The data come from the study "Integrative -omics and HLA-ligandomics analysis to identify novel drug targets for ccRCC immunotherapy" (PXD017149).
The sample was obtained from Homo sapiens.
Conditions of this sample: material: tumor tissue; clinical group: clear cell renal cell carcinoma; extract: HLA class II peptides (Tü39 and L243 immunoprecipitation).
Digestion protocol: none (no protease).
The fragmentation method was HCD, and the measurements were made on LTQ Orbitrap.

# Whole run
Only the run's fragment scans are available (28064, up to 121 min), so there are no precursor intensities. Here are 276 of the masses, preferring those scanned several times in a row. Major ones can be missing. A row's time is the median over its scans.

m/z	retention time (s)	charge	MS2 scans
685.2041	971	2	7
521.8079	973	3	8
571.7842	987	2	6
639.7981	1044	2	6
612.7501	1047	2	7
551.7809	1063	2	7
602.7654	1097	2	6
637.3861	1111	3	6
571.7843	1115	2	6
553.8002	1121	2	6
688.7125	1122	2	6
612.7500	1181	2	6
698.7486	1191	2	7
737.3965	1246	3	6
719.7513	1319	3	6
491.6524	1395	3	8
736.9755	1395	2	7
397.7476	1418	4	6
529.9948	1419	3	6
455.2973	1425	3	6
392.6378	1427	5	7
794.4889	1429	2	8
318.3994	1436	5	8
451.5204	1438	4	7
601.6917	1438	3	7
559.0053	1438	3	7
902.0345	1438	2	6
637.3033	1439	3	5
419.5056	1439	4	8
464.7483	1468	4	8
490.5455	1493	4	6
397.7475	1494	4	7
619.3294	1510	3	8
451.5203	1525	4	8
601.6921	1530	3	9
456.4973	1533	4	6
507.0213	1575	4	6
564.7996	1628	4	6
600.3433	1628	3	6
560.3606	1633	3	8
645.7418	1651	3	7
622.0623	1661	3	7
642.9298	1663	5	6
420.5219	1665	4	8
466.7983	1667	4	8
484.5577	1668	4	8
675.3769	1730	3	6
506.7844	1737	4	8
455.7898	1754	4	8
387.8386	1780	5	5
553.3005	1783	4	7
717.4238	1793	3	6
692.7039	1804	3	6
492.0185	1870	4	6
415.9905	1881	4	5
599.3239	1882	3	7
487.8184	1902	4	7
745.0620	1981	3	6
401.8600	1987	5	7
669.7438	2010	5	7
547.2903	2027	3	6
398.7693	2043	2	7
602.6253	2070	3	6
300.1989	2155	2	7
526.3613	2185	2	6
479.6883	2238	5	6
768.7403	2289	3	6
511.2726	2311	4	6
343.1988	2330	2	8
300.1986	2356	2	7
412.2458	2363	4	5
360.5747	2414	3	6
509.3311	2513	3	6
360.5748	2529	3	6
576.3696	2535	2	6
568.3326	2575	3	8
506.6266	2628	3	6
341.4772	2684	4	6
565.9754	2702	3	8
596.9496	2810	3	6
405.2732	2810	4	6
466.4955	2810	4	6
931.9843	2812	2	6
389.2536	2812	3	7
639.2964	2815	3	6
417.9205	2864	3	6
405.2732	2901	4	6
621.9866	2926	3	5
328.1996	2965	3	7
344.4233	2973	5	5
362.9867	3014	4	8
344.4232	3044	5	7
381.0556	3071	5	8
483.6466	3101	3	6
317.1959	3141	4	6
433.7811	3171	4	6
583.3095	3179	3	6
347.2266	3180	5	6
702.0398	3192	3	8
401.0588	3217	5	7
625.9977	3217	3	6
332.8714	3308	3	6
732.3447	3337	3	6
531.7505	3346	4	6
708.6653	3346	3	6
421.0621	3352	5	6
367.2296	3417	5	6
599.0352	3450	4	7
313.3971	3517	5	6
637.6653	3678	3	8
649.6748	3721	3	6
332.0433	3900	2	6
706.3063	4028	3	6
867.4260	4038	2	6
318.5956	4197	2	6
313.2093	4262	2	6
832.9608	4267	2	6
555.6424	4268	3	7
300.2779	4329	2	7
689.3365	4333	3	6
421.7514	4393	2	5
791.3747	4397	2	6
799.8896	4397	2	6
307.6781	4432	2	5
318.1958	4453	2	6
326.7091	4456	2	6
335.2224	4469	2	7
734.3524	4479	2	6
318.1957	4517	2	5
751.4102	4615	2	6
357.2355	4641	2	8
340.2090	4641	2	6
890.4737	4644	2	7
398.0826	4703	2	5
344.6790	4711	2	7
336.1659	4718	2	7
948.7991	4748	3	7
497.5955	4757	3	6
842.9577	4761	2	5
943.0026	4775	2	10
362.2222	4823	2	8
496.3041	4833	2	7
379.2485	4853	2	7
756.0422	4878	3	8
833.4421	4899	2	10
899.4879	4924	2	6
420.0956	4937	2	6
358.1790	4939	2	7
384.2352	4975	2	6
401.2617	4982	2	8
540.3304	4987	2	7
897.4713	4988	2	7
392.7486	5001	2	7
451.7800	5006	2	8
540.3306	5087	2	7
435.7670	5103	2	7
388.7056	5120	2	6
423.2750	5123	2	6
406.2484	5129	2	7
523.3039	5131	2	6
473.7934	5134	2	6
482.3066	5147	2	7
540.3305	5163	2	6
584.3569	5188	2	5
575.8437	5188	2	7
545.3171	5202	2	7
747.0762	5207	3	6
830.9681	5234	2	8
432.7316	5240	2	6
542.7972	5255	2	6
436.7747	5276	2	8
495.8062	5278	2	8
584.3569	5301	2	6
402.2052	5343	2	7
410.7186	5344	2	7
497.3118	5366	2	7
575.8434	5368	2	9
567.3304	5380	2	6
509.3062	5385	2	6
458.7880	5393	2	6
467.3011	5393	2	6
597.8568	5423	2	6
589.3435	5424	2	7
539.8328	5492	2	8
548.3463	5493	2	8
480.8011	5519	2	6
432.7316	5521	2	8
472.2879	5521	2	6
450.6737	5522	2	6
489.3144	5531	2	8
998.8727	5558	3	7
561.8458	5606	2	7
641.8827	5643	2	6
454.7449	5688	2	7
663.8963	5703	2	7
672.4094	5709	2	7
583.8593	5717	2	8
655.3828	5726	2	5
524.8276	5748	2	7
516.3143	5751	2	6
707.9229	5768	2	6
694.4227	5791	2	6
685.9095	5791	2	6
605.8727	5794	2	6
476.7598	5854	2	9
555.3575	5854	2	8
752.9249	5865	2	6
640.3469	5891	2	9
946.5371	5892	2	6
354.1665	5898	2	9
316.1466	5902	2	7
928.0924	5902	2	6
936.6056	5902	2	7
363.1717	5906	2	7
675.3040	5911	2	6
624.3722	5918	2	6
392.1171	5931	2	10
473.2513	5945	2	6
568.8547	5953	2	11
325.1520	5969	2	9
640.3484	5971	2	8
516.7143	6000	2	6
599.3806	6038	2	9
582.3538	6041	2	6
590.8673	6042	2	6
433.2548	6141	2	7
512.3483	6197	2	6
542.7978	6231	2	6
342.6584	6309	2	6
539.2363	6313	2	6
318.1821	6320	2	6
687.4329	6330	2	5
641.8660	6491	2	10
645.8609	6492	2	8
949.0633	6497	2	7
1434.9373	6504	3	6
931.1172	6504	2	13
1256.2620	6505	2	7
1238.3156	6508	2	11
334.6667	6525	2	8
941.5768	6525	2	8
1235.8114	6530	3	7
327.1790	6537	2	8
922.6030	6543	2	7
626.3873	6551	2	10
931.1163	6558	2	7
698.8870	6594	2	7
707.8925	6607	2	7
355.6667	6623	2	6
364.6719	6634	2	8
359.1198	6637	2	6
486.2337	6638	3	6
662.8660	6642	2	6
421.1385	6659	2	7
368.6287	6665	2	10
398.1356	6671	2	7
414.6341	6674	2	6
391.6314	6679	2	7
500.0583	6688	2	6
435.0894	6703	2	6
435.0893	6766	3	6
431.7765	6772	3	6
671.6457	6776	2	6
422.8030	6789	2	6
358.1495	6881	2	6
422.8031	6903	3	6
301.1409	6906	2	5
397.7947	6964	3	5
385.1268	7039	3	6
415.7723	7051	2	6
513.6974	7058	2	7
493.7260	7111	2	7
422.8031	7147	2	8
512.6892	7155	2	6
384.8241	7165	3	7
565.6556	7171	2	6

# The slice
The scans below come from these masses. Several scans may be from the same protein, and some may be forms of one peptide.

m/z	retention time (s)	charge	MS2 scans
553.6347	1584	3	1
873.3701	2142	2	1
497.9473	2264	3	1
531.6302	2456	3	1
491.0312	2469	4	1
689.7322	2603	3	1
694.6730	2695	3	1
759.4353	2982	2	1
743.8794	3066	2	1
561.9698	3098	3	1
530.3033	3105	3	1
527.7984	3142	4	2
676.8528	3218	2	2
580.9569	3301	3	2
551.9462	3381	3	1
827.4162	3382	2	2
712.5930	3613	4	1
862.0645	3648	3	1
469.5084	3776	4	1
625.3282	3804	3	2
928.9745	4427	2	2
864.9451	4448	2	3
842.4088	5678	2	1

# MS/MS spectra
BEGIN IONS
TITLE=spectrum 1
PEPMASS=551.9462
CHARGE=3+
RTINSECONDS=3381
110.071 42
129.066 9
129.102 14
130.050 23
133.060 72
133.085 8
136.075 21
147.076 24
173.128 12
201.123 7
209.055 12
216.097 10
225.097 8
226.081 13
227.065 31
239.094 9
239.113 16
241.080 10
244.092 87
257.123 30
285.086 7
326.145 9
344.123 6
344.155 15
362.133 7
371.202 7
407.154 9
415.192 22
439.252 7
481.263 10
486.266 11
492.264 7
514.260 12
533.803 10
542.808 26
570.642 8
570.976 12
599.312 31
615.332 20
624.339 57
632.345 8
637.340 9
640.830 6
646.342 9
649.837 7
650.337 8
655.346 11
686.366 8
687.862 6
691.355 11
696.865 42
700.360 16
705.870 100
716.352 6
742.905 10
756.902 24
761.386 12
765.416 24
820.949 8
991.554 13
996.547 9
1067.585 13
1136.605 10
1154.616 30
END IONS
Marked peaks:
m/z 257.123: y2+
m/z 129.066: y2++
m/z 344.155: y3+
m/z 415.192: y4+
m/z 514.260: y5+
m/z 716.352: y7+
m/z 486.266: y9++
m/z 542.808: y10++
m/z 624.339: y11++
m/z 705.870: y12++
m/z 244.092: b2+
m/z 407.154: b3+
m/z 239.113: y2-H2O+
m/z 326.145: y3-H2O+
m/z 1067.585: y10-NH3+
m/z 533.803: y10-H2O++
m/z 615.332: y11-H2O++
m/z 696.865: y12-H2O++
m/z 761.386: y13-NH3++
m/z 226.081: b2-H2O+
m/z 227.065: b2-NH3+
m/z 216.097: a2+
m/z 173.128: internal VT-CO
m/z 201.123: internal VT
m/z 225.097: internal SH
m/z 110.071: imm(H)
m/z 136.075: imm(Y)
Peptide candidates:
  DQYYLRVTTVASHT | 0.99

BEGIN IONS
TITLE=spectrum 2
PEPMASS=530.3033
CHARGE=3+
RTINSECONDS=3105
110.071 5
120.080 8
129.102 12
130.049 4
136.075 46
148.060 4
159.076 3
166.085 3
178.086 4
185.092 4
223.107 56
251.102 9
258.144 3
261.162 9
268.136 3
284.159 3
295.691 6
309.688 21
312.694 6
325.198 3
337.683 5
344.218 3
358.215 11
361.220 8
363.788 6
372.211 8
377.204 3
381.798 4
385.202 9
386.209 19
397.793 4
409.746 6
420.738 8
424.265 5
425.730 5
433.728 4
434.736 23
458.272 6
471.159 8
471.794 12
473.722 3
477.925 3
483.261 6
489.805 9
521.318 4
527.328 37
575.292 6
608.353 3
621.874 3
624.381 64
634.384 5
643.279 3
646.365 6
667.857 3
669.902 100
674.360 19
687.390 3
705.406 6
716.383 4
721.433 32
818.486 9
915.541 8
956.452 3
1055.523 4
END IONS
Marked peaks:
m/z 527.328: y5+
m/z 624.381: y6+
m/z 312.694: y6++
m/z 721.433: y7+
m/z 361.220: y7++
m/z 818.486: y8+
m/z 409.746: y8++
m/z 915.541: y9+
m/z 458.272: y9++
m/z 669.902: y13++
m/z 251.102: b2+
m/z 575.292: b5+
m/z 674.360: b6+
m/z 337.683: b6++
m/z 386.209: b7++
m/z 434.736: b8++
m/z 483.261: b9++
m/z 377.204: b7-H2O++
m/z 425.730: b8-H2O++
m/z 223.107: a2+
m/z 646.365: a6+
m/z 325.198: internal PAR
m/z 424.265: internal PARV
m/z 521.318: internal PARVP
m/z 136.075: imm(Y)
Peptide candidates:
  SYPARVPPPPPIARA | 0.99

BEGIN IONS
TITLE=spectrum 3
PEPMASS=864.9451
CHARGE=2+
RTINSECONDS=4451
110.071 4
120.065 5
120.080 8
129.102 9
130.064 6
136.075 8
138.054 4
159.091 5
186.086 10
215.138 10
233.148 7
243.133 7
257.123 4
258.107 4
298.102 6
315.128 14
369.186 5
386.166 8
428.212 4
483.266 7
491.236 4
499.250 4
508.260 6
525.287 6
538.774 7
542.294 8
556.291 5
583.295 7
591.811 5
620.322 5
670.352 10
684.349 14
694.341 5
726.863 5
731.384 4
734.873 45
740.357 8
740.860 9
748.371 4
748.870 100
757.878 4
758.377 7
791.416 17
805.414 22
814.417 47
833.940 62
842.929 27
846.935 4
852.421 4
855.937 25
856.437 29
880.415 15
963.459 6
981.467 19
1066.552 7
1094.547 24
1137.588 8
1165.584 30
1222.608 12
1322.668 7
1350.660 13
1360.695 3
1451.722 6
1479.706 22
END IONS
Marked peaks:
m/z 120.065: y1+
m/z 233.148: y2+
m/z 731.384: y7+
m/z 1360.695: y11+
m/z 369.186: b3+
m/z 525.287: b4+
m/z 556.291: b8++
m/z 591.811: b9++
m/z 620.322: b10++
m/z 684.349: b11++
m/z 748.870: b12++
m/z 805.414: b13++
m/z 215.138: y2-H2O+
m/z 814.417: y8-H2O+
m/z 508.260: b4-NH3+
m/z 694.341: b5-NH3+
m/z 880.415: b6-NH3+
m/z 981.467: b7-NH3+
m/z 491.236: b7-NH3++
m/z 1094.547: b8-NH3+
m/z 1165.584: b9-NH3+
m/z 583.295: b9-NH3++
m/z 1222.608: b10-NH3+
m/z 1350.660: b11-NH3+
m/z 1479.706: b12-NH3+
m/z 740.357: b12-NH3++
m/z 855.937: precursor-H2O++
m/z 856.437: precursor-NH3++
m/z 186.086: internal GQ
m/z 243.133: internal EI
m/z 257.123: internal AGQ
m/z 258.107: internal QE
m/z 315.128: internal GQE
m/z 386.166: internal AGQE
m/z 428.212: internal GQEI
m/z 159.091: imm(W)
m/z 740.860: b12-NH3++ 13C
Peptide candidates:
  [Gln->pyro-Glu]-QTRRWWTLAGQEIT | 0.99

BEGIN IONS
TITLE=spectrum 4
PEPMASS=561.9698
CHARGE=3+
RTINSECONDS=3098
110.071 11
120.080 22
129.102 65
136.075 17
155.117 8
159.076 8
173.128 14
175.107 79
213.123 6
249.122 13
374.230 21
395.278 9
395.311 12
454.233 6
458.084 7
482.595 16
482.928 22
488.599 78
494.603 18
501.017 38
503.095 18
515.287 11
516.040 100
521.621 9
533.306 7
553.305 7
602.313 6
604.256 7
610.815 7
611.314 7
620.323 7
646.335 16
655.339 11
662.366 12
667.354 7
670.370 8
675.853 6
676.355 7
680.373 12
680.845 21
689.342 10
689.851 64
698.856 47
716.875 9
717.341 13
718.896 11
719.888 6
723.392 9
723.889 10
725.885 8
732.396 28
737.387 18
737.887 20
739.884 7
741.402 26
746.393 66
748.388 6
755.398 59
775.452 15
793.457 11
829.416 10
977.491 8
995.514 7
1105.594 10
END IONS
Marked peaks:
m/z 175.107: y2+
m/z 533.306: b4+
m/z 680.373: b5+
m/z 793.457: b6+
m/z 995.514: b8+
m/z 655.339: b11++
m/z 698.856: b12++
m/z 755.398: b13++
m/z 662.366: b5-H2O+
m/z 775.452: b6-H2O+
m/z 1105.594: b9-H2O+
m/z 553.305: b9-H2O++
m/z 610.815: b10-H2O++
m/z 611.314: b10-NH3++
m/z 646.335: b11-H2O++
m/z 689.851: b12-H2O++
m/z 746.393: b13-H2O++
m/z 249.122: a2+
m/z 120.080: imm(F)
Peptide candidates:
  EFKKFISDKDASIVG | 0.99

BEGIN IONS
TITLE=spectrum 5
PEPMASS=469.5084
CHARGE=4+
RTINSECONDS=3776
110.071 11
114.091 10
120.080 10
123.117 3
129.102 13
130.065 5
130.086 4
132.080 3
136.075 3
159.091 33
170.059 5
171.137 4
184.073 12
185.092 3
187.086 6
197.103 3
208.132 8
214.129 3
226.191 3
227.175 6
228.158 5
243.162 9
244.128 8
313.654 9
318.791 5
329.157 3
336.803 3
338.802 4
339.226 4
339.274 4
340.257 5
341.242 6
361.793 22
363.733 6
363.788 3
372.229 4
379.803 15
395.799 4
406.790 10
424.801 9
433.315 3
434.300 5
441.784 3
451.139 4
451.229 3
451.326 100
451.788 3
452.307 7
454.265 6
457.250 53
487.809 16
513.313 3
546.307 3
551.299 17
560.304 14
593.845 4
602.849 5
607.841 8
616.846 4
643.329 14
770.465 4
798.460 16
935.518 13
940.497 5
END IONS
Marked peaks:
m/z 244.128: y2+
m/z 457.250: y4+
m/z 643.329: y5+
m/z 940.497: y8+
m/z 513.313: b5+
m/z 798.460: b7+
m/z 935.518: b8+
m/z 560.304: b10++
m/z 616.846: b11++
m/z 313.654: y5-NH3++
m/z 551.299: b10-H2O++
m/z 607.841: b11-H2O++
m/z 770.465: a7+
m/z 110.071: imm(H)
m/z 159.091: imm(W)
Peptide candidates:
  GLRSVWVHPSLWGRPQ | 0.90

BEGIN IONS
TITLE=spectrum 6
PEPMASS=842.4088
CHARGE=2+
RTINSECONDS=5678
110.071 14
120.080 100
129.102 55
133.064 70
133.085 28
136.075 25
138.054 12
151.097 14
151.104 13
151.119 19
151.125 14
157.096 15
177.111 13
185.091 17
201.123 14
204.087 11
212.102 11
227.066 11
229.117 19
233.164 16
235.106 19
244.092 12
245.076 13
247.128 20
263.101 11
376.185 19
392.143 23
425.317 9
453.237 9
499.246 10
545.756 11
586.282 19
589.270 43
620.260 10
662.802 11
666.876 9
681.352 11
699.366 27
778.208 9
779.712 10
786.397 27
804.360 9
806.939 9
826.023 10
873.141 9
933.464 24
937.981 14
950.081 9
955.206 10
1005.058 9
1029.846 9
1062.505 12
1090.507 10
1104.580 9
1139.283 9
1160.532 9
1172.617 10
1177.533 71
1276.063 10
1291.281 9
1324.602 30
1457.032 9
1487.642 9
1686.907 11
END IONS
Marked peaks:
m/z 247.128: y2+
m/z 185.091: b2+
m/z 499.246: b5+
m/z 586.282: b6+
m/z 699.366: b7+
m/z 786.397: b8+
m/z 933.464: b9+
m/z 1062.505: b10+
m/z 1177.533: b11+
m/z 589.270: b11++
m/z 1324.602: b12+
m/z 662.802: b12++
m/z 229.117: y2-H2O+
m/z 681.352: b7-H2O+
m/z 157.096: a2+
m/z 201.123: internal SL
m/z 227.066: internal ED-H2O
m/z 235.106: internal SF
m/z 245.076: internal ED
m/z 263.101: internal DF
m/z 376.185: internal DFL
m/z 392.143: internal FED
m/z 120.080: imm(F)
Peptide candidates:
  SPAKDSLSFEDFLDL | 0.99

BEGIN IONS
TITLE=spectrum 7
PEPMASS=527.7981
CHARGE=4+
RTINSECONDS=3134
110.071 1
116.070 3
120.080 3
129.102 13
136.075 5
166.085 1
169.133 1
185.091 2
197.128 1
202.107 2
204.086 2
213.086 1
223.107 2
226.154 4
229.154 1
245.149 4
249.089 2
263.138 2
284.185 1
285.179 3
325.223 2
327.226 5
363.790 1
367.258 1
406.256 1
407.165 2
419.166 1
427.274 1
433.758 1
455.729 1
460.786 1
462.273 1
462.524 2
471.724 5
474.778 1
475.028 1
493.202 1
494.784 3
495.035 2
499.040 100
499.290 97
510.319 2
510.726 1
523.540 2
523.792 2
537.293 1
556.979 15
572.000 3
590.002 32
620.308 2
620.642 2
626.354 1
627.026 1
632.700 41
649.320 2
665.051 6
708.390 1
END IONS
Marked peaks:
m/z 166.085: y1+
m/z 263.138: y2+
m/z 620.308: y5+
m/z 708.390: y13++
m/z 556.979: y15+++
m/z 590.002: y16+++
m/z 632.700: y17+++
m/z 474.778: y17++++
m/z 665.051: y18+++
m/z 499.040: y18++++
m/z 213.086: b2+
m/z 185.091: a2+
m/z 523.540: precursor-NH3++++
m/z 325.223: internal PKV
m/z 120.080: imm(F)
m/z 475.028: y17++++ 13C
m/z 499.290: y18++++ 13C
m/z 523.792: precursor-NH3++++ 13C
Peptide candidates:
  DPKVPRAGTLPLRSSRNPF | 0.99

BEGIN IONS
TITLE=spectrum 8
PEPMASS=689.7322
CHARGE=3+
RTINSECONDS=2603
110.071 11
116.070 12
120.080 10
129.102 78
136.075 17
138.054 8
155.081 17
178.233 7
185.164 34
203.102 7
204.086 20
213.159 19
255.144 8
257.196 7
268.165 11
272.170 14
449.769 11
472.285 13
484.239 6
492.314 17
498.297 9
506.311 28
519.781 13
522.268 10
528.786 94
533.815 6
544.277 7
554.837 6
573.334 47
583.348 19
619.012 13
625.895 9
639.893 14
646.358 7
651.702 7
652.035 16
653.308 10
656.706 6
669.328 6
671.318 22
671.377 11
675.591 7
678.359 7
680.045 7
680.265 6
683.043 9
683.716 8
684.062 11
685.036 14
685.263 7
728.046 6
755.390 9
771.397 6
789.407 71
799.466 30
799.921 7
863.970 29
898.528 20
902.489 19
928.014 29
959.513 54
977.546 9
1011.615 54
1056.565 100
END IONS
Marked peaks:
m/z 272.170: y2+
m/z 472.285: y4+
m/z 573.334: y5+
m/z 789.407: y7+
m/z 902.489: y8+
m/z 959.513: y9+
m/z 1056.565: y10+
m/z 528.786: y10++
m/z 799.921: y15++
m/z 863.970: y16++
m/z 928.014: y17++
m/z 619.012: y17+++
m/z 977.546: y18++
m/z 652.035: y18+++
m/z 213.159: b2+
m/z 898.528: b8+
m/z 449.769: b8++
m/z 1011.615: b9+
m/z 506.311: b9++
m/z 554.837: b10++
m/z 583.348: b11++
m/z 639.893: b12++
m/z 255.144: y2-NH3+
m/z 519.781: y10-H2O++
m/z 185.164: a2+
m/z 155.081: internal PG
m/z 203.102: internal TT
m/z 257.196: internal KK
m/z 268.165: internal IPG
m/z 484.239: internal PGLTD
Peptide candidates:
  IVKKGEKDIPGLTDTTVPR | 0.99

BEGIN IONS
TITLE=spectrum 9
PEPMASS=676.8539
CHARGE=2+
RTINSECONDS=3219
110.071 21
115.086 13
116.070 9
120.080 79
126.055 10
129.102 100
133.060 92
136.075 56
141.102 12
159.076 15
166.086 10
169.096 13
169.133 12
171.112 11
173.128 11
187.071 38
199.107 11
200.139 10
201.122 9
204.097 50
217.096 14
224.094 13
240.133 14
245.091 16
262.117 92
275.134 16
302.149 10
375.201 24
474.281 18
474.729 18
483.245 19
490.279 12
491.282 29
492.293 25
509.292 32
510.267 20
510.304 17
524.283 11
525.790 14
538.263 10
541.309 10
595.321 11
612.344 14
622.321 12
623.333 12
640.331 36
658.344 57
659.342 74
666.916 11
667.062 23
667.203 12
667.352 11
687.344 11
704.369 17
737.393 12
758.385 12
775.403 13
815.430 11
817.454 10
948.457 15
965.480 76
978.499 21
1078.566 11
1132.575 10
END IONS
Marked peaks:
m/z 133.060: y1+
m/z 204.097: y2+
m/z 275.134: y3+
m/z 687.344: y7+
m/z 815.430: y8+
m/z 978.499: y9+
m/z 262.117: b2+
m/z 375.201: b3+
m/z 538.263: b4+
m/z 737.393: b6+
m/z 965.480: b8+
m/z 483.245: b8++
m/z 1078.566: b9+
m/z 187.071: y2-NH3+
m/z 245.091: b2-NH3+
m/z 948.457: b8-NH3+
m/z 474.729: b8-NH3++
m/z 1132.575: b10-NH3+
m/z 510.267: a4+
m/z 200.139: internal KA
m/z 120.080: imm(F)
m/z 136.075: imm(Y)
Peptide candidates:
  FNIYKANNIAAN | 0.99

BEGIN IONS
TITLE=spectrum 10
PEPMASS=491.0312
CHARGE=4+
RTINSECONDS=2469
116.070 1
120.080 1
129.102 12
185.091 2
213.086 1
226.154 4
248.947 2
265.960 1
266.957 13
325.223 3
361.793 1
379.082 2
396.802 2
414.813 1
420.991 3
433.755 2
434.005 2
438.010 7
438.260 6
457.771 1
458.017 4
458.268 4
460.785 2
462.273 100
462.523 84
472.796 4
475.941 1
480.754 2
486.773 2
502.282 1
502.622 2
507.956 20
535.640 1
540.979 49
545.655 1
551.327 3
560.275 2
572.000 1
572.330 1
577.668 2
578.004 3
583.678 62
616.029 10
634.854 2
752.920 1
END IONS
Relative to scan 7, this peptide measures about 147.07 Da lighter. The peaks in common include scan 7's b2+. Shifted by that mass, divided by the ion's charge: scan 7's y2+ to 116.070 (y1+ here), y13++ to 634.854 (y12++ here), y15+++ to 507.956 (y14+++ here), y16+++ to 540.979 (y15+++ here), y17+++ to 583.678 (y16+++ here).
Marked peaks:
m/z 116.070: y1+
m/z 560.275: y5+
m/z 634.854: y12++
m/z 507.956: y14+++
m/z 540.979: y15+++
m/z 583.678: y16+++
m/z 438.010: y16++++
m/z 462.273: y17++++
m/z 213.086: b2+
m/z 578.004: b16+++
m/z 752.920: y14-NH3++
m/z 185.091: a2+
m/z 486.773: precursor-NH3++++
m/z 325.223: internal PKV
m/z 438.260: y16++++ 13C
m/z 462.523: y17++++ 13C
Peptide candidates:
  DPKVPRAGTLPLRSSRNP | 0.90

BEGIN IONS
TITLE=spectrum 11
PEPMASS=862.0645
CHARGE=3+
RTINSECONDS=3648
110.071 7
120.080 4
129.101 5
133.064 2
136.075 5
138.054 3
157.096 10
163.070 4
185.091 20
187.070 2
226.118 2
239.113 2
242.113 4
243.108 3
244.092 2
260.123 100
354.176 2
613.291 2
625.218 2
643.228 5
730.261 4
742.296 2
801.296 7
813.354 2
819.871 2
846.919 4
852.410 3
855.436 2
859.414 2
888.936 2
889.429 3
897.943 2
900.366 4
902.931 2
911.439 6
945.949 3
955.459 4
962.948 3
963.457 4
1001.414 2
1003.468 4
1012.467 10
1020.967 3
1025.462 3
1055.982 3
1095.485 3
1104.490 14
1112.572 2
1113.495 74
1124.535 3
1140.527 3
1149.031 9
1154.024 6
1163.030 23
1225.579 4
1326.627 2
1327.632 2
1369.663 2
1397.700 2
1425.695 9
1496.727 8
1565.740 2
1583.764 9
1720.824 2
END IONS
Marked peaks:
m/z 163.070: y2+
m/z 260.123: y3+
m/z 1001.414: y10+
m/z 187.070: b2+
m/z 1025.462: b8+
m/z 1124.535: b9+
m/z 1225.579: b10+
m/z 613.291: b10++
m/z 1326.627: b11+
m/z 1425.695: b12+
m/z 1496.727: b13+
m/z 1583.764: b14+
m/z 1720.824: b15+
m/z 911.439: b16++
m/z 1012.467: b18++
m/z 1055.982: b19++
m/z 1113.495: b20++
m/z 1163.030: b21++
m/z 242.113: y3-H2O+
m/z 1565.740: b14-H2O+
m/z 902.931: b16-NH3++
m/z 945.949: b17-H2O++
m/z 1003.468: b18-H2O++
m/z 1104.490: b20-H2O++
m/z 1154.024: b21-H2O++
m/z 1397.700: a12+
m/z 157.096: internal PS-CO
m/z 185.091: internal PS
m/z 239.113: internal HT
m/z 244.092: internal DQ
m/z 110.071: imm(H)
m/z 136.075: imm(Y)
m/z 1327.632: b11+ 13C
Peptide candidates:
  GEDQYYLRVTTVASHTSDSDVPSG | 0.99

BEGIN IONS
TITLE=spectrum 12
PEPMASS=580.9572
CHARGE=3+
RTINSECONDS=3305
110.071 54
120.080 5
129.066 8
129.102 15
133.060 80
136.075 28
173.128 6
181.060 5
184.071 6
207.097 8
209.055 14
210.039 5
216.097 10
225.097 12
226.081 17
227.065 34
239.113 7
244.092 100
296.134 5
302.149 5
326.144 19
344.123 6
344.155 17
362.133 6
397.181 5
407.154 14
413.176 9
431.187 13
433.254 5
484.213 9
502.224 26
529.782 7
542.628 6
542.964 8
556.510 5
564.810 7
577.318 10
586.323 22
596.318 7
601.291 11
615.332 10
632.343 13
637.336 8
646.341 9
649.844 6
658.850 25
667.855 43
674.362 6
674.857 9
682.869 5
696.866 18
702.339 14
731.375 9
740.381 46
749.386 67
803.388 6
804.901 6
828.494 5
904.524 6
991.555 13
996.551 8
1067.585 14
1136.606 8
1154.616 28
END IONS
Relative to scan 1, this peptide measures about 87.03 Da heavier. Recurring here: scan 1's b2+ and b3+. Moved by the same mass: scan 1's y2+ to 344.155 (y3+ here), y3+ to 431.187 (y4+ here), y4+ to 502.224 (y5+ here), y5+ to 601.291 (y6+ here), y7+ to 803.388 (y8+ here).
Marked peaks:
m/z 207.097: y2+
m/z 344.155: y3+
m/z 431.187: y4+
m/z 216.097: y4++
m/z 502.224: y5+
m/z 601.291: y6+
m/z 702.339: y7+
m/z 803.388: y8+
m/z 529.782: y10++
m/z 586.323: y11++
m/z 667.855: y12++
m/z 749.386: y13++
m/z 244.092: b2+
m/z 407.154: b3+
m/z 326.144: y3-H2O+
m/z 413.176: y4-H2O+
m/z 484.213: y5-H2O+
m/z 1154.616: y11-NH3+
m/z 577.318: y11-H2O++
m/z 658.850: y12-H2O++
m/z 740.381: y13-H2O++
m/z 804.901: y14-NH3++
m/z 226.081: b2-H2O+
m/z 227.065: b2-NH3+
m/z 225.097: internal SH
m/z 239.113: internal HT
m/z 296.134: internal ASH
m/z 397.181: internal ASHT
m/z 433.254: internal YLR
m/z 596.318: internal YYLR
m/z 110.071: imm(H)
m/z 136.075: imm(Y)
Peptide candidates:
  DQYYLRVTTVASHTS | 0.99

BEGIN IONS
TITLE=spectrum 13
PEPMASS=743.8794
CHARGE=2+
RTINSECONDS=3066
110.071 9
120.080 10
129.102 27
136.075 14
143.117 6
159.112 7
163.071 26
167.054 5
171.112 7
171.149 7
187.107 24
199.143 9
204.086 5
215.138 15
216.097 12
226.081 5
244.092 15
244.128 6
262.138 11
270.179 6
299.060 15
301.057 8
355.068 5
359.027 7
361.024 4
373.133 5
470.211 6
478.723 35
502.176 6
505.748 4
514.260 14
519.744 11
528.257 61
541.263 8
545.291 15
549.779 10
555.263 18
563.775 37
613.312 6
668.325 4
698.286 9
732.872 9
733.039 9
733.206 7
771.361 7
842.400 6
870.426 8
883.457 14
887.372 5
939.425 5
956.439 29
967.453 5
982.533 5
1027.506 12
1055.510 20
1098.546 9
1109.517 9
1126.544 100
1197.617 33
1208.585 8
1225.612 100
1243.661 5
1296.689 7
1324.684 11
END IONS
Marked peaks:
m/z 163.071: y2+
m/z 262.138: y3+
m/z 1243.661: y12+
m/z 244.092: b2+
m/z 373.133: b3+
m/z 502.176: b4+
m/z 771.361: b6+
m/z 842.400: b7+
m/z 956.439: b8+
m/z 478.723: b8++
m/z 1055.510: b9+
m/z 528.257: b9++
m/z 1126.544: b10+
m/z 563.775: b10++
m/z 1225.612: b11+
m/z 613.312: b11++
m/z 1324.684: b12+
m/z 244.128: y3-H2O+
m/z 226.081: b2-H2O+
m/z 470.211: b8-NH3++
m/z 519.744: b9-NH3++
m/z 1109.517: b10-NH3+
m/z 555.263: b10-NH3++
m/z 1208.585: b11-NH3+
m/z 216.097: a2+
m/z 1027.506: a9+
m/z 1098.546: a10+
m/z 1197.617: a11+
m/z 1296.689: a12+
m/z 143.117: internal VA-CO
m/z 159.112: internal VS-CO
m/z 171.112: internal VA
m/z 171.149: internal VV-CO
m/z 187.107: internal VS
m/z 199.143: internal VV
m/z 270.179: internal VAV
Peptide candidates:
  NEEEIRANVAVVSG | 0.99

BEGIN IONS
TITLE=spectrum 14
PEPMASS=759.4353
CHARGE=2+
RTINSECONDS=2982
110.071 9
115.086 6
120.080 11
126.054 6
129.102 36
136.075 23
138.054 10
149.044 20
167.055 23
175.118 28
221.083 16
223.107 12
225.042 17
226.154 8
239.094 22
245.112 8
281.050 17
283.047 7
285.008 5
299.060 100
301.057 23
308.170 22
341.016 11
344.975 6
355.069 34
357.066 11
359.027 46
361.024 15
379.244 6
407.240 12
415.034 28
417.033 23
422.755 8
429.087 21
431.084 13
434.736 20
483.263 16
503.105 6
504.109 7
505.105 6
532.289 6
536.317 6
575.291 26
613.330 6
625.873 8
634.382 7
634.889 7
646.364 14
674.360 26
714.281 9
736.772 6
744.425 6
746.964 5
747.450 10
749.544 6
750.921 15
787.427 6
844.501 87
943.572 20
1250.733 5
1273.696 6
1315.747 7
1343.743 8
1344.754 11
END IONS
Compared with scan 2, the neutral mass is about 71.03 Da lighter. Shared peaks include that scan's b5+, b6+, b8++ and b9++. Moved by the same mass, divided by the ion's charge: scan 2's y8+ to 747.450 (y7+ here), y9+ to 844.501 (y8+ here), y9++ to 422.755 (y8++ here), y13++ to 634.382 (y12++ here).
Marked peaks:
m/z 175.118: y1+
m/z 747.450: y7+
m/z 844.501: y8+
m/z 422.755: y8++
m/z 943.572: y9+
m/z 634.382: y12++
m/z 575.291: b5+
m/z 674.360: b6+
m/z 434.736: b8++
m/z 483.263: b9++
m/z 1343.743: b13+
m/z 536.317: y5-NH3+
m/z 1250.733: y12-NH3+
m/z 625.873: y12-NH3++
m/z 223.107: a2+
m/z 646.364: a6+
m/z 1315.747: a13+
m/z 750.921: precursor-NH3++
m/z 136.075: imm(Y)
m/z 634.889: y12++ 13C
m/z 1344.754: b13+ 13C
Peptide candidates:
  SYPARVPPPPPIAR | 0.99

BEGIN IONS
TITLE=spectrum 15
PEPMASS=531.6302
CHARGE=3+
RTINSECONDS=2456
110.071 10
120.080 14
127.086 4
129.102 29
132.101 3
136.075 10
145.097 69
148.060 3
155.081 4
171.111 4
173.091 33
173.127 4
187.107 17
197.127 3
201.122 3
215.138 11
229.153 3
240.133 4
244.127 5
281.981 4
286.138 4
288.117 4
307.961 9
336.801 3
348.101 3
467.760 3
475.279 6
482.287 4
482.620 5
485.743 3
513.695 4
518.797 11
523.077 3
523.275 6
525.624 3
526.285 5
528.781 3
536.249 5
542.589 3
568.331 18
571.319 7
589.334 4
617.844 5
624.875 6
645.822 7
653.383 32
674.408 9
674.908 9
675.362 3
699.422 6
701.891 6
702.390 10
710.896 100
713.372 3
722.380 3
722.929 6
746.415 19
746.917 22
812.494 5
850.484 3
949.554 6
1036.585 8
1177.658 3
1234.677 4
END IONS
Marked peaks:
m/z 187.107: y2+
m/z 244.127: y3+
m/z 571.319: y6+
m/z 812.494: y8+
m/z 949.554: y9+
m/z 475.279: y9++
m/z 1036.585: y10+
m/z 518.797: y10++
m/z 568.331: y11++
m/z 624.875: y12++
m/z 653.383: y13++
m/z 710.896: y14++
m/z 746.415: y15++
m/z 173.091: b2+
m/z 288.117: b3+
m/z 701.891: y14-H2O++
m/z 702.390: y14-NH3++
m/z 155.081: b2-H2O+
m/z 145.097: a2+
m/z 525.624: precursor-H2O+++
m/z 171.111: internal GI
m/z 286.138: internal DGI
m/z 110.071: imm(H)
m/z 746.917: y15++ 13C
Peptide candidates:
  TADGIVSHLKKQAGPA | 0.99

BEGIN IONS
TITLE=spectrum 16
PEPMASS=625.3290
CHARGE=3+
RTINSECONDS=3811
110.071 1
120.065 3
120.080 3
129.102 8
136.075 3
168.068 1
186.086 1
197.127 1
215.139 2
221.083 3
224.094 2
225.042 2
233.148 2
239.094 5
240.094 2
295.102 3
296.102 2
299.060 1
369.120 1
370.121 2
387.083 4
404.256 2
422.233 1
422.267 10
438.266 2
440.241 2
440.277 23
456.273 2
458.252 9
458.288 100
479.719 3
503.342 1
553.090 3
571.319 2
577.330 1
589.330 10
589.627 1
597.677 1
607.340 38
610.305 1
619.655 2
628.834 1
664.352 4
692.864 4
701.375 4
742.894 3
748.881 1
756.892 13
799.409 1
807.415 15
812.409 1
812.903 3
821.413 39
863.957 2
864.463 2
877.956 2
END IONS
Against scan 3, this peptide measures about 145.09 Da heavier. The peaks in common include scan 3's y1+ and y2+. Moved by the same mass, divided by the ion's charge: scan 3's b8++ to 628.834 (b9++ here), b9++ to 664.352 (b10++ here), b10++ to 692.864 (b11++ here), b11++ to 756.892 (b12++ here), b12++ to 821.413 (b13++ here).
Marked peaks:
m/z 120.065: y1+
m/z 233.148: y2+
m/z 628.834: b9++
m/z 664.352: b10++
m/z 692.864: b11++
m/z 756.892: b12++
m/z 821.413: b13++
m/z 877.956: b14++
m/z 215.139: y2-H2O+
m/z 240.094: b2-NH3+
m/z 812.409: b13-H2O++
m/z 812.903: b13-NH3++
m/z 619.655: precursor-NH3+++
Peptide candidates:
  QQTRRWWTLAGQEIT | 0.90

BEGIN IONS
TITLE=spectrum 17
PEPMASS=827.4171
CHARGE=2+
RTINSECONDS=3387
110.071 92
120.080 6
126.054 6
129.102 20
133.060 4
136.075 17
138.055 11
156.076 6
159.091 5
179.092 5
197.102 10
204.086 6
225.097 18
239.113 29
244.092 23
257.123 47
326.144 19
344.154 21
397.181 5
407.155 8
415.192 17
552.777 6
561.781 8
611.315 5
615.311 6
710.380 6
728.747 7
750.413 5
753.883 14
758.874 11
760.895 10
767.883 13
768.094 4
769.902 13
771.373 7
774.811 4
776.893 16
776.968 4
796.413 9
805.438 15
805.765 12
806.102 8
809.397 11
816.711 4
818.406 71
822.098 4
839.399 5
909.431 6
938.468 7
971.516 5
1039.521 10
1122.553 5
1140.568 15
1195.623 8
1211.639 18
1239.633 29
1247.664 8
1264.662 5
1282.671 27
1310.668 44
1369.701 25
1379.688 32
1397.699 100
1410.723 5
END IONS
Same neutral mass as scan 1, at another charge and at about the same time. Recurring here: that scan's b2+, b3+, y2+, y3+ and y4+.
Marked peaks:
m/z 257.123: y2+
m/z 344.154: y3+
m/z 415.192: y4+
m/z 615.311: y6+
m/z 971.516: y9+
m/z 1247.664: y11+
m/z 1410.723: y12+
m/z 769.902: y13++
m/z 244.092: b2+
m/z 407.155: b3+
m/z 839.399: b6+
m/z 938.468: b7+
m/z 1039.521: b8+
m/z 1140.568: b9+
m/z 1239.633: b10+
m/z 1310.668: b11+
m/z 1397.699: b12+
m/z 767.883: b13++
m/z 239.113: y2-H2O+
m/z 326.144: y3-H2O+
m/z 397.181: y4-H2O+
m/z 760.895: y13-H2O++
m/z 1122.553: b9-H2O+
m/z 561.781: b9-H2O++
m/z 611.315: b10-H2O++
m/z 1379.688: b12-H2O+
m/z 758.874: b13-H2O++
m/z 1211.639: a10+
m/z 1282.671: a11+
m/z 1369.701: a12+
m/z 818.406: precursor-H2O++
m/z 197.102: internal SH-CO
m/z 225.097: internal SH
m/z 110.071: imm(H)
m/z 136.075: imm(Y)
Peptide candidates:
  DQYYLRVTTVASHT | 0.99

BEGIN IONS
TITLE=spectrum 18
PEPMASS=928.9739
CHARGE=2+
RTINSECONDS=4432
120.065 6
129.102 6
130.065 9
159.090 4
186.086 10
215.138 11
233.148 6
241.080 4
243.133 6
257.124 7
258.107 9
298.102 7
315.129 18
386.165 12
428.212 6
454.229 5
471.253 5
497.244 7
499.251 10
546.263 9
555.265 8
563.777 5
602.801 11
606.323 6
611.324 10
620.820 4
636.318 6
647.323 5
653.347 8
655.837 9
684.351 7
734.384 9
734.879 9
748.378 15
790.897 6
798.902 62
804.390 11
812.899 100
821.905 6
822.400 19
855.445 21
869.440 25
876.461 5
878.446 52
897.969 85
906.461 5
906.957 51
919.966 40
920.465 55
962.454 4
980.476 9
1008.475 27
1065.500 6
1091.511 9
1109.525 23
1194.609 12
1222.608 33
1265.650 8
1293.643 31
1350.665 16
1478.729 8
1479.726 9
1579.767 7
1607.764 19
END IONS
Relative to scan 16, the neutral mass is about 17.03 Da lighter. Recurring here: that scan's y1+ and y2+. Shifted by that mass, divided by the ion's charge: scan 16's b10++ to 655.837, b11++ to 684.351, b12++ to 748.378, b13++ to 812.899, b14++ to 869.440.
Marked peaks:
m/z 120.065: y1+
m/z 233.148: y2+
m/z 497.244: b4+
m/z 653.347: b5+
m/z 563.777: b8++
m/z 655.837: b10++
m/z 684.351: b11++
m/z 748.378: b12++
m/z 812.899: b13++
m/z 869.440: b14++
m/z 215.138: y2-H2O+
m/z 636.318: b5-NH3+
m/z 822.400: b6-NH3+
m/z 1008.475: b7-NH3+
m/z 1109.525: b8-NH3+
m/z 555.265: b8-NH3++
m/z 1222.608: b9-NH3+
m/z 1293.643: b10-NH3+
m/z 647.323: b10-NH3++
m/z 1350.665: b11-NH3+
m/z 1478.729: b12-NH3+
m/z 1607.764: b13-NH3+
m/z 804.390: b13-NH3++
m/z 919.966: precursor-H2O++
m/z 186.086: internal GQ
m/z 243.133: internal EI
m/z 257.124: internal AGQ
m/z 258.107: internal QE
m/z 315.129: internal GQE
m/z 386.165: internal AGQE
m/z 428.212: internal GQEI
m/z 159.090: imm(W)
m/z 920.465: precursor-H2O++ 13C
m/z 1479.726: b12-NH3+ 13C
Peptide candidates:
  [Gln->pyro-Glu]-QQTRRWWTLAGQEIT | 0.99

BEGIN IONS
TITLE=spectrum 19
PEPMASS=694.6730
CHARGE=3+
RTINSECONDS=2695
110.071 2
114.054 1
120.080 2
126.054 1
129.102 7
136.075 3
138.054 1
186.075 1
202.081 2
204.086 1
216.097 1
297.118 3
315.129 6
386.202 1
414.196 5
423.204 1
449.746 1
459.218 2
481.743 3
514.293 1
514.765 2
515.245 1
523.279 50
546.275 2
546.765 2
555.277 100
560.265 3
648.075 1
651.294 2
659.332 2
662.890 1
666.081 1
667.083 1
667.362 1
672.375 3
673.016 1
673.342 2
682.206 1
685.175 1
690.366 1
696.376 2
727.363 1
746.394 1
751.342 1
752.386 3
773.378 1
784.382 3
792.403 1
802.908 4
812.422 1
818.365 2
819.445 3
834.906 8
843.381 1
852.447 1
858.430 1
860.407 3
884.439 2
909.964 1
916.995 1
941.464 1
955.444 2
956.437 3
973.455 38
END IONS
Marked peaks:
m/z 555.277: y9++
m/z 727.363: y12++
m/z 784.382: y13++
m/z 834.906: y14++
m/z 884.439: y15++
m/z 941.464: y16++
m/z 114.054: b1+
m/z 315.129: b3+
m/z 414.196: b4+
m/z 515.245: b5+
m/z 858.430: b8+
m/z 973.455: b9+
m/z 523.279: y9-CH4SO++
m/z 546.275: y9-H2O++
m/z 546.765: y9-NH3++
m/z 752.386: y13-CH4SO++
m/z 802.908: y14-CH4SO++
m/z 852.447: y15-CH4SO++
m/z 297.118: b3-H2O+
m/z 955.444: b9-H2O+
m/z 956.437: b9-NH3+
m/z 386.202: a4+
m/z 673.342: precursor-CH4SO+++
m/z 202.081: internal SN
m/z 216.097: internal TN
m/z 459.218: internal NKTD
m/z 120.080: imm(F)
Peptide candidates:
  [Acetyl]-ASNVTNKTDPRSM[Oxidation]NSRVF | 0.90

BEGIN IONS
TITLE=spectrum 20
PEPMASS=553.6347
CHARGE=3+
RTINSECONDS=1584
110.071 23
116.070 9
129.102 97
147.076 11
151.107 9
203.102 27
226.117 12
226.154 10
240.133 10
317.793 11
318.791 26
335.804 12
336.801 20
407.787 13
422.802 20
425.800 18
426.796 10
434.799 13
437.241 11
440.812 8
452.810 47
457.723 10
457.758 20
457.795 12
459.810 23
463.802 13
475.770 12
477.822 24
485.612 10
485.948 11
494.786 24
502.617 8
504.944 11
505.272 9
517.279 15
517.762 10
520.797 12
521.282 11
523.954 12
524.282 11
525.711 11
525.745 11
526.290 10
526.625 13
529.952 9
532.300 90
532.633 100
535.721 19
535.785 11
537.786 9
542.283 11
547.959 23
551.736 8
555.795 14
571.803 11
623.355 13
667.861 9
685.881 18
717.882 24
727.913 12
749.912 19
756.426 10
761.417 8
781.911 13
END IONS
Marked peaks: none
Peptide candidates: unidentified

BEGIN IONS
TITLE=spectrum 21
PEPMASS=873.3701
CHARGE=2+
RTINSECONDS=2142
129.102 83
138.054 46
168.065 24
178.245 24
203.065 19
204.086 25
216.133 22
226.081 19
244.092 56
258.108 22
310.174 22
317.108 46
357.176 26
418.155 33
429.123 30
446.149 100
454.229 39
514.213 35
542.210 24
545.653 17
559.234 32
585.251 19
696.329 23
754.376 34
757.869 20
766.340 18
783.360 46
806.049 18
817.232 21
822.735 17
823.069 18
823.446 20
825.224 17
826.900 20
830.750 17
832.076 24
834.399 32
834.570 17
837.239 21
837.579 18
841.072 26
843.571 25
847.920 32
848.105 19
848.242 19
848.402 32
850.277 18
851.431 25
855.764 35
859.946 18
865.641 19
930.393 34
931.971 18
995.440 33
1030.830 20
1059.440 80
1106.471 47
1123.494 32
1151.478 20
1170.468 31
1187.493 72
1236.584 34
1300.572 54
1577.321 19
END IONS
Marked peaks:
m/z 310.174: y2+
m/z 454.229: y4+
m/z 696.329: y6+
m/z 783.360: y7+
m/z 930.393: y8+
m/z 1059.440: y9+
m/z 1187.493: y10+
m/z 1300.572: y11+
m/z 203.065: b2+
m/z 317.108: b3+
m/z 446.149: b4+
m/z 559.234: b5+
m/z 766.340: y7-NH3+
m/z 995.440: y9-CH4SO+
m/z 1123.494: y10-CH4SO+
m/z 1170.468: y10-NH3+
m/z 585.251: y10-H2O++
m/z 1236.584: y11-CH4SO+
m/z 429.123: b4-NH3+
m/z 542.210: b5-NH3+
m/z 418.155: a4+
m/z 357.176: internal NEL
Peptide candidates:
  SDNELQEM[Oxidation]SNQGSKY | 0.99

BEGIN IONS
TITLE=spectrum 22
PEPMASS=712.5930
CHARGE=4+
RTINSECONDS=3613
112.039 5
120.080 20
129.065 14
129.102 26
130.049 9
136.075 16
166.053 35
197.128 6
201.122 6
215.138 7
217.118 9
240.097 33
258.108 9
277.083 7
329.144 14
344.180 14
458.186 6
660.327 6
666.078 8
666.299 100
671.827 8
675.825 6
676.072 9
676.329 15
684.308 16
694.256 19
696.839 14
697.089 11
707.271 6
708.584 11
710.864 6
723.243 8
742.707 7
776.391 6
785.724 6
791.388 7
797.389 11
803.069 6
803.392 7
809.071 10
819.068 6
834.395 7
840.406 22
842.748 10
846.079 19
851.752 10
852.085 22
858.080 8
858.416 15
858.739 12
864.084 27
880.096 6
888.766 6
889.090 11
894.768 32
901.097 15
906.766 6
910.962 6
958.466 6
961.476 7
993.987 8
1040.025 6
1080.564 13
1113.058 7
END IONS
Marked peaks:
m/z 166.053: y1+
m/z 723.243: y6+
m/z 797.389: y20+++
m/z 840.406: y21+++
m/z 864.084: y22+++
m/z 906.766: y23+++
m/z 130.049: b1+
m/z 258.108: b2+
m/z 329.144: b3+
m/z 458.186: b4+
m/z 851.752: b22+++
m/z 894.768: b23+++
m/z 277.083: y2-H2O+
m/z 240.097: b2-H2O+
m/z 120.080: imm(F)
m/z 852.085: b22+++ 13C
Peptide candidates:
  [Acetyl]-SQAEFEKAAEEVRHLKTKPSDEEM[Oxidation] | 0.90

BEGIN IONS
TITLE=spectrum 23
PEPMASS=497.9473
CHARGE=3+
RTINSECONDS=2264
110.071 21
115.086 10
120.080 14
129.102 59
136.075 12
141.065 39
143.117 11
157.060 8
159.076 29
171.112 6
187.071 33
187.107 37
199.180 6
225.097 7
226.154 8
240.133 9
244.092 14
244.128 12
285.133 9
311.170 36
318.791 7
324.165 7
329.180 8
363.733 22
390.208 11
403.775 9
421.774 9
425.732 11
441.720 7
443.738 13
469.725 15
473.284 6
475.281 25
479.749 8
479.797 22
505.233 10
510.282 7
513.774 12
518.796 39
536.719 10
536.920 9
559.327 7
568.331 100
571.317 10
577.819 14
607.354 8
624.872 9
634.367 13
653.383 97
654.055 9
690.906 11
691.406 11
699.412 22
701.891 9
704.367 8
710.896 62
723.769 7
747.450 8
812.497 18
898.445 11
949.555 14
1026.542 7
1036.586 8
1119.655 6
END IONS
Compared with scan 15, this peptide measures about 101.05 Da lighter. Shared peaks include that scan's y9+, y9++, y10+, y10++, y11++, y12++, y13++ and y14++. Moved by the same mass: that scan's b3+ to 187.071 (b2+ here).
Marked peaks:
m/z 187.107: y2+
m/z 244.128: y3+
m/z 571.317: y6+
m/z 699.412: y7+
m/z 812.497: y8+
m/z 949.555: y9+
m/z 475.281: y9++
m/z 1036.586: y10+
m/z 518.796: y10++
m/z 568.331: y11++
m/z 624.872: y12++
m/z 653.383: y13++
m/z 710.896: y14++
m/z 187.071: b2+
m/z 244.092: b3+
m/z 701.891: b14++
m/z 510.282: y10-NH3++
m/z 559.327: y11-H2O++
m/z 159.076: a2+
m/z 143.117: internal GI-CO
m/z 171.112: internal GI
m/z 225.097: internal SH
m/z 324.165: internal VSH
m/z 110.071: imm(H)
Peptide candidates:
  ADGIVSHLKKQAGPA | 0.99

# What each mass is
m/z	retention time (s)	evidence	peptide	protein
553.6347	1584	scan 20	unknown	-
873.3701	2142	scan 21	SDNELQEM[Oxidation]SNQGSKY	CLU
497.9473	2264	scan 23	ADGIVSHLKKQAGPA	PDIA3
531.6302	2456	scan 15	TADGIVSHLKKQAGPA	PDIA3
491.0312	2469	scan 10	DPKVPRAGTLPLRSSRNP	EXOC3L2
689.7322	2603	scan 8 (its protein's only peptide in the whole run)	IVKKGEKDIPGLTDTTVPR	RPS6 (rests on one peptide)
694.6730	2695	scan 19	[Acetyl]-ASNVTNKTDPRSM[Oxidation]NSRVF	HNRNPC
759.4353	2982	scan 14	SYPARVPPPPPIAR	HNRNPC
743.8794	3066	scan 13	NEEEIRANVAVVSG	SDCBP
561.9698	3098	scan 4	EFKKFISDKDASIVG	PDIA3
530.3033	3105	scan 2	SYPARVPPPPPIARA	HNRNPC
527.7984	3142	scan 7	DPKVPRAGTLPLRSSRNPF	EXOC3L2
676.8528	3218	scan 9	FNIYKANNIAAN	STAB1
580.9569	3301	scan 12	DQYYLRVTTVASHTS	CLU
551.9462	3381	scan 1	DQYYLRVTTVASHT	CLU
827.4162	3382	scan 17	DQYYLRVTTVASHT	CLU
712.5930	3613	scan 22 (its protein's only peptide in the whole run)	[Acetyl]-SQAEFEKAAEEVRHLKTKPSDEEM[Oxidation]	DBI (rests on one peptide)
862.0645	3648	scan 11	GEDQYYLRVTTVASHTSDSDVPSG	CLU
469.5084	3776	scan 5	GLRSVWVHPSLWGRPQ	STAB1
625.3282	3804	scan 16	QQTRRWWTLAGQEIT	STAB1
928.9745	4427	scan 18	[Gln->pyro-Glu]-QQTRRWWTLAGQEIT	STAB1
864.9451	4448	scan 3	[Gln->pyro-Glu]-QTRRWWTLAGQEIT	STAB1
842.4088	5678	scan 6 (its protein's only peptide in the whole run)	SPAKDSLSFEDFLDL	CIB1 (rests on one peptide)

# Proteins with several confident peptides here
- Scans 1, 11, 12, 17 and 21: 4 peptides of Clusterin (CLU, P10909). These scans cover residues 27-41 and 378-401 of its 449 residues.
- Scans 2, 14 and 19: 3 peptides of Heterogeneous nuclear ribonucleoproteins C1/C2 (HNRNPC, P07910). These scans cover residues 2-19 and 138-152 of its 306 residues.
- Scans 3, 5, 9, 16 and 18: 4 peptides of Stabilin-1 (STAB1, Q9NY15). These scans cover residues 438-452, 473-484 and 1925-1940 of its 2570 residues.
- Scans 4, 15 and 23: 3 peptides of Protein disulfide-isomerase A3 (PDIA3, P30101). These scans cover residues 120-135 and 144-158 of its 505 residues.
- Scans 7 and 10: 2 peptides of Exocyst complex component 3-like protein 2 (EXOC3L2, Q2M3D2). These scans cover residues 11-29 of its 802 residues.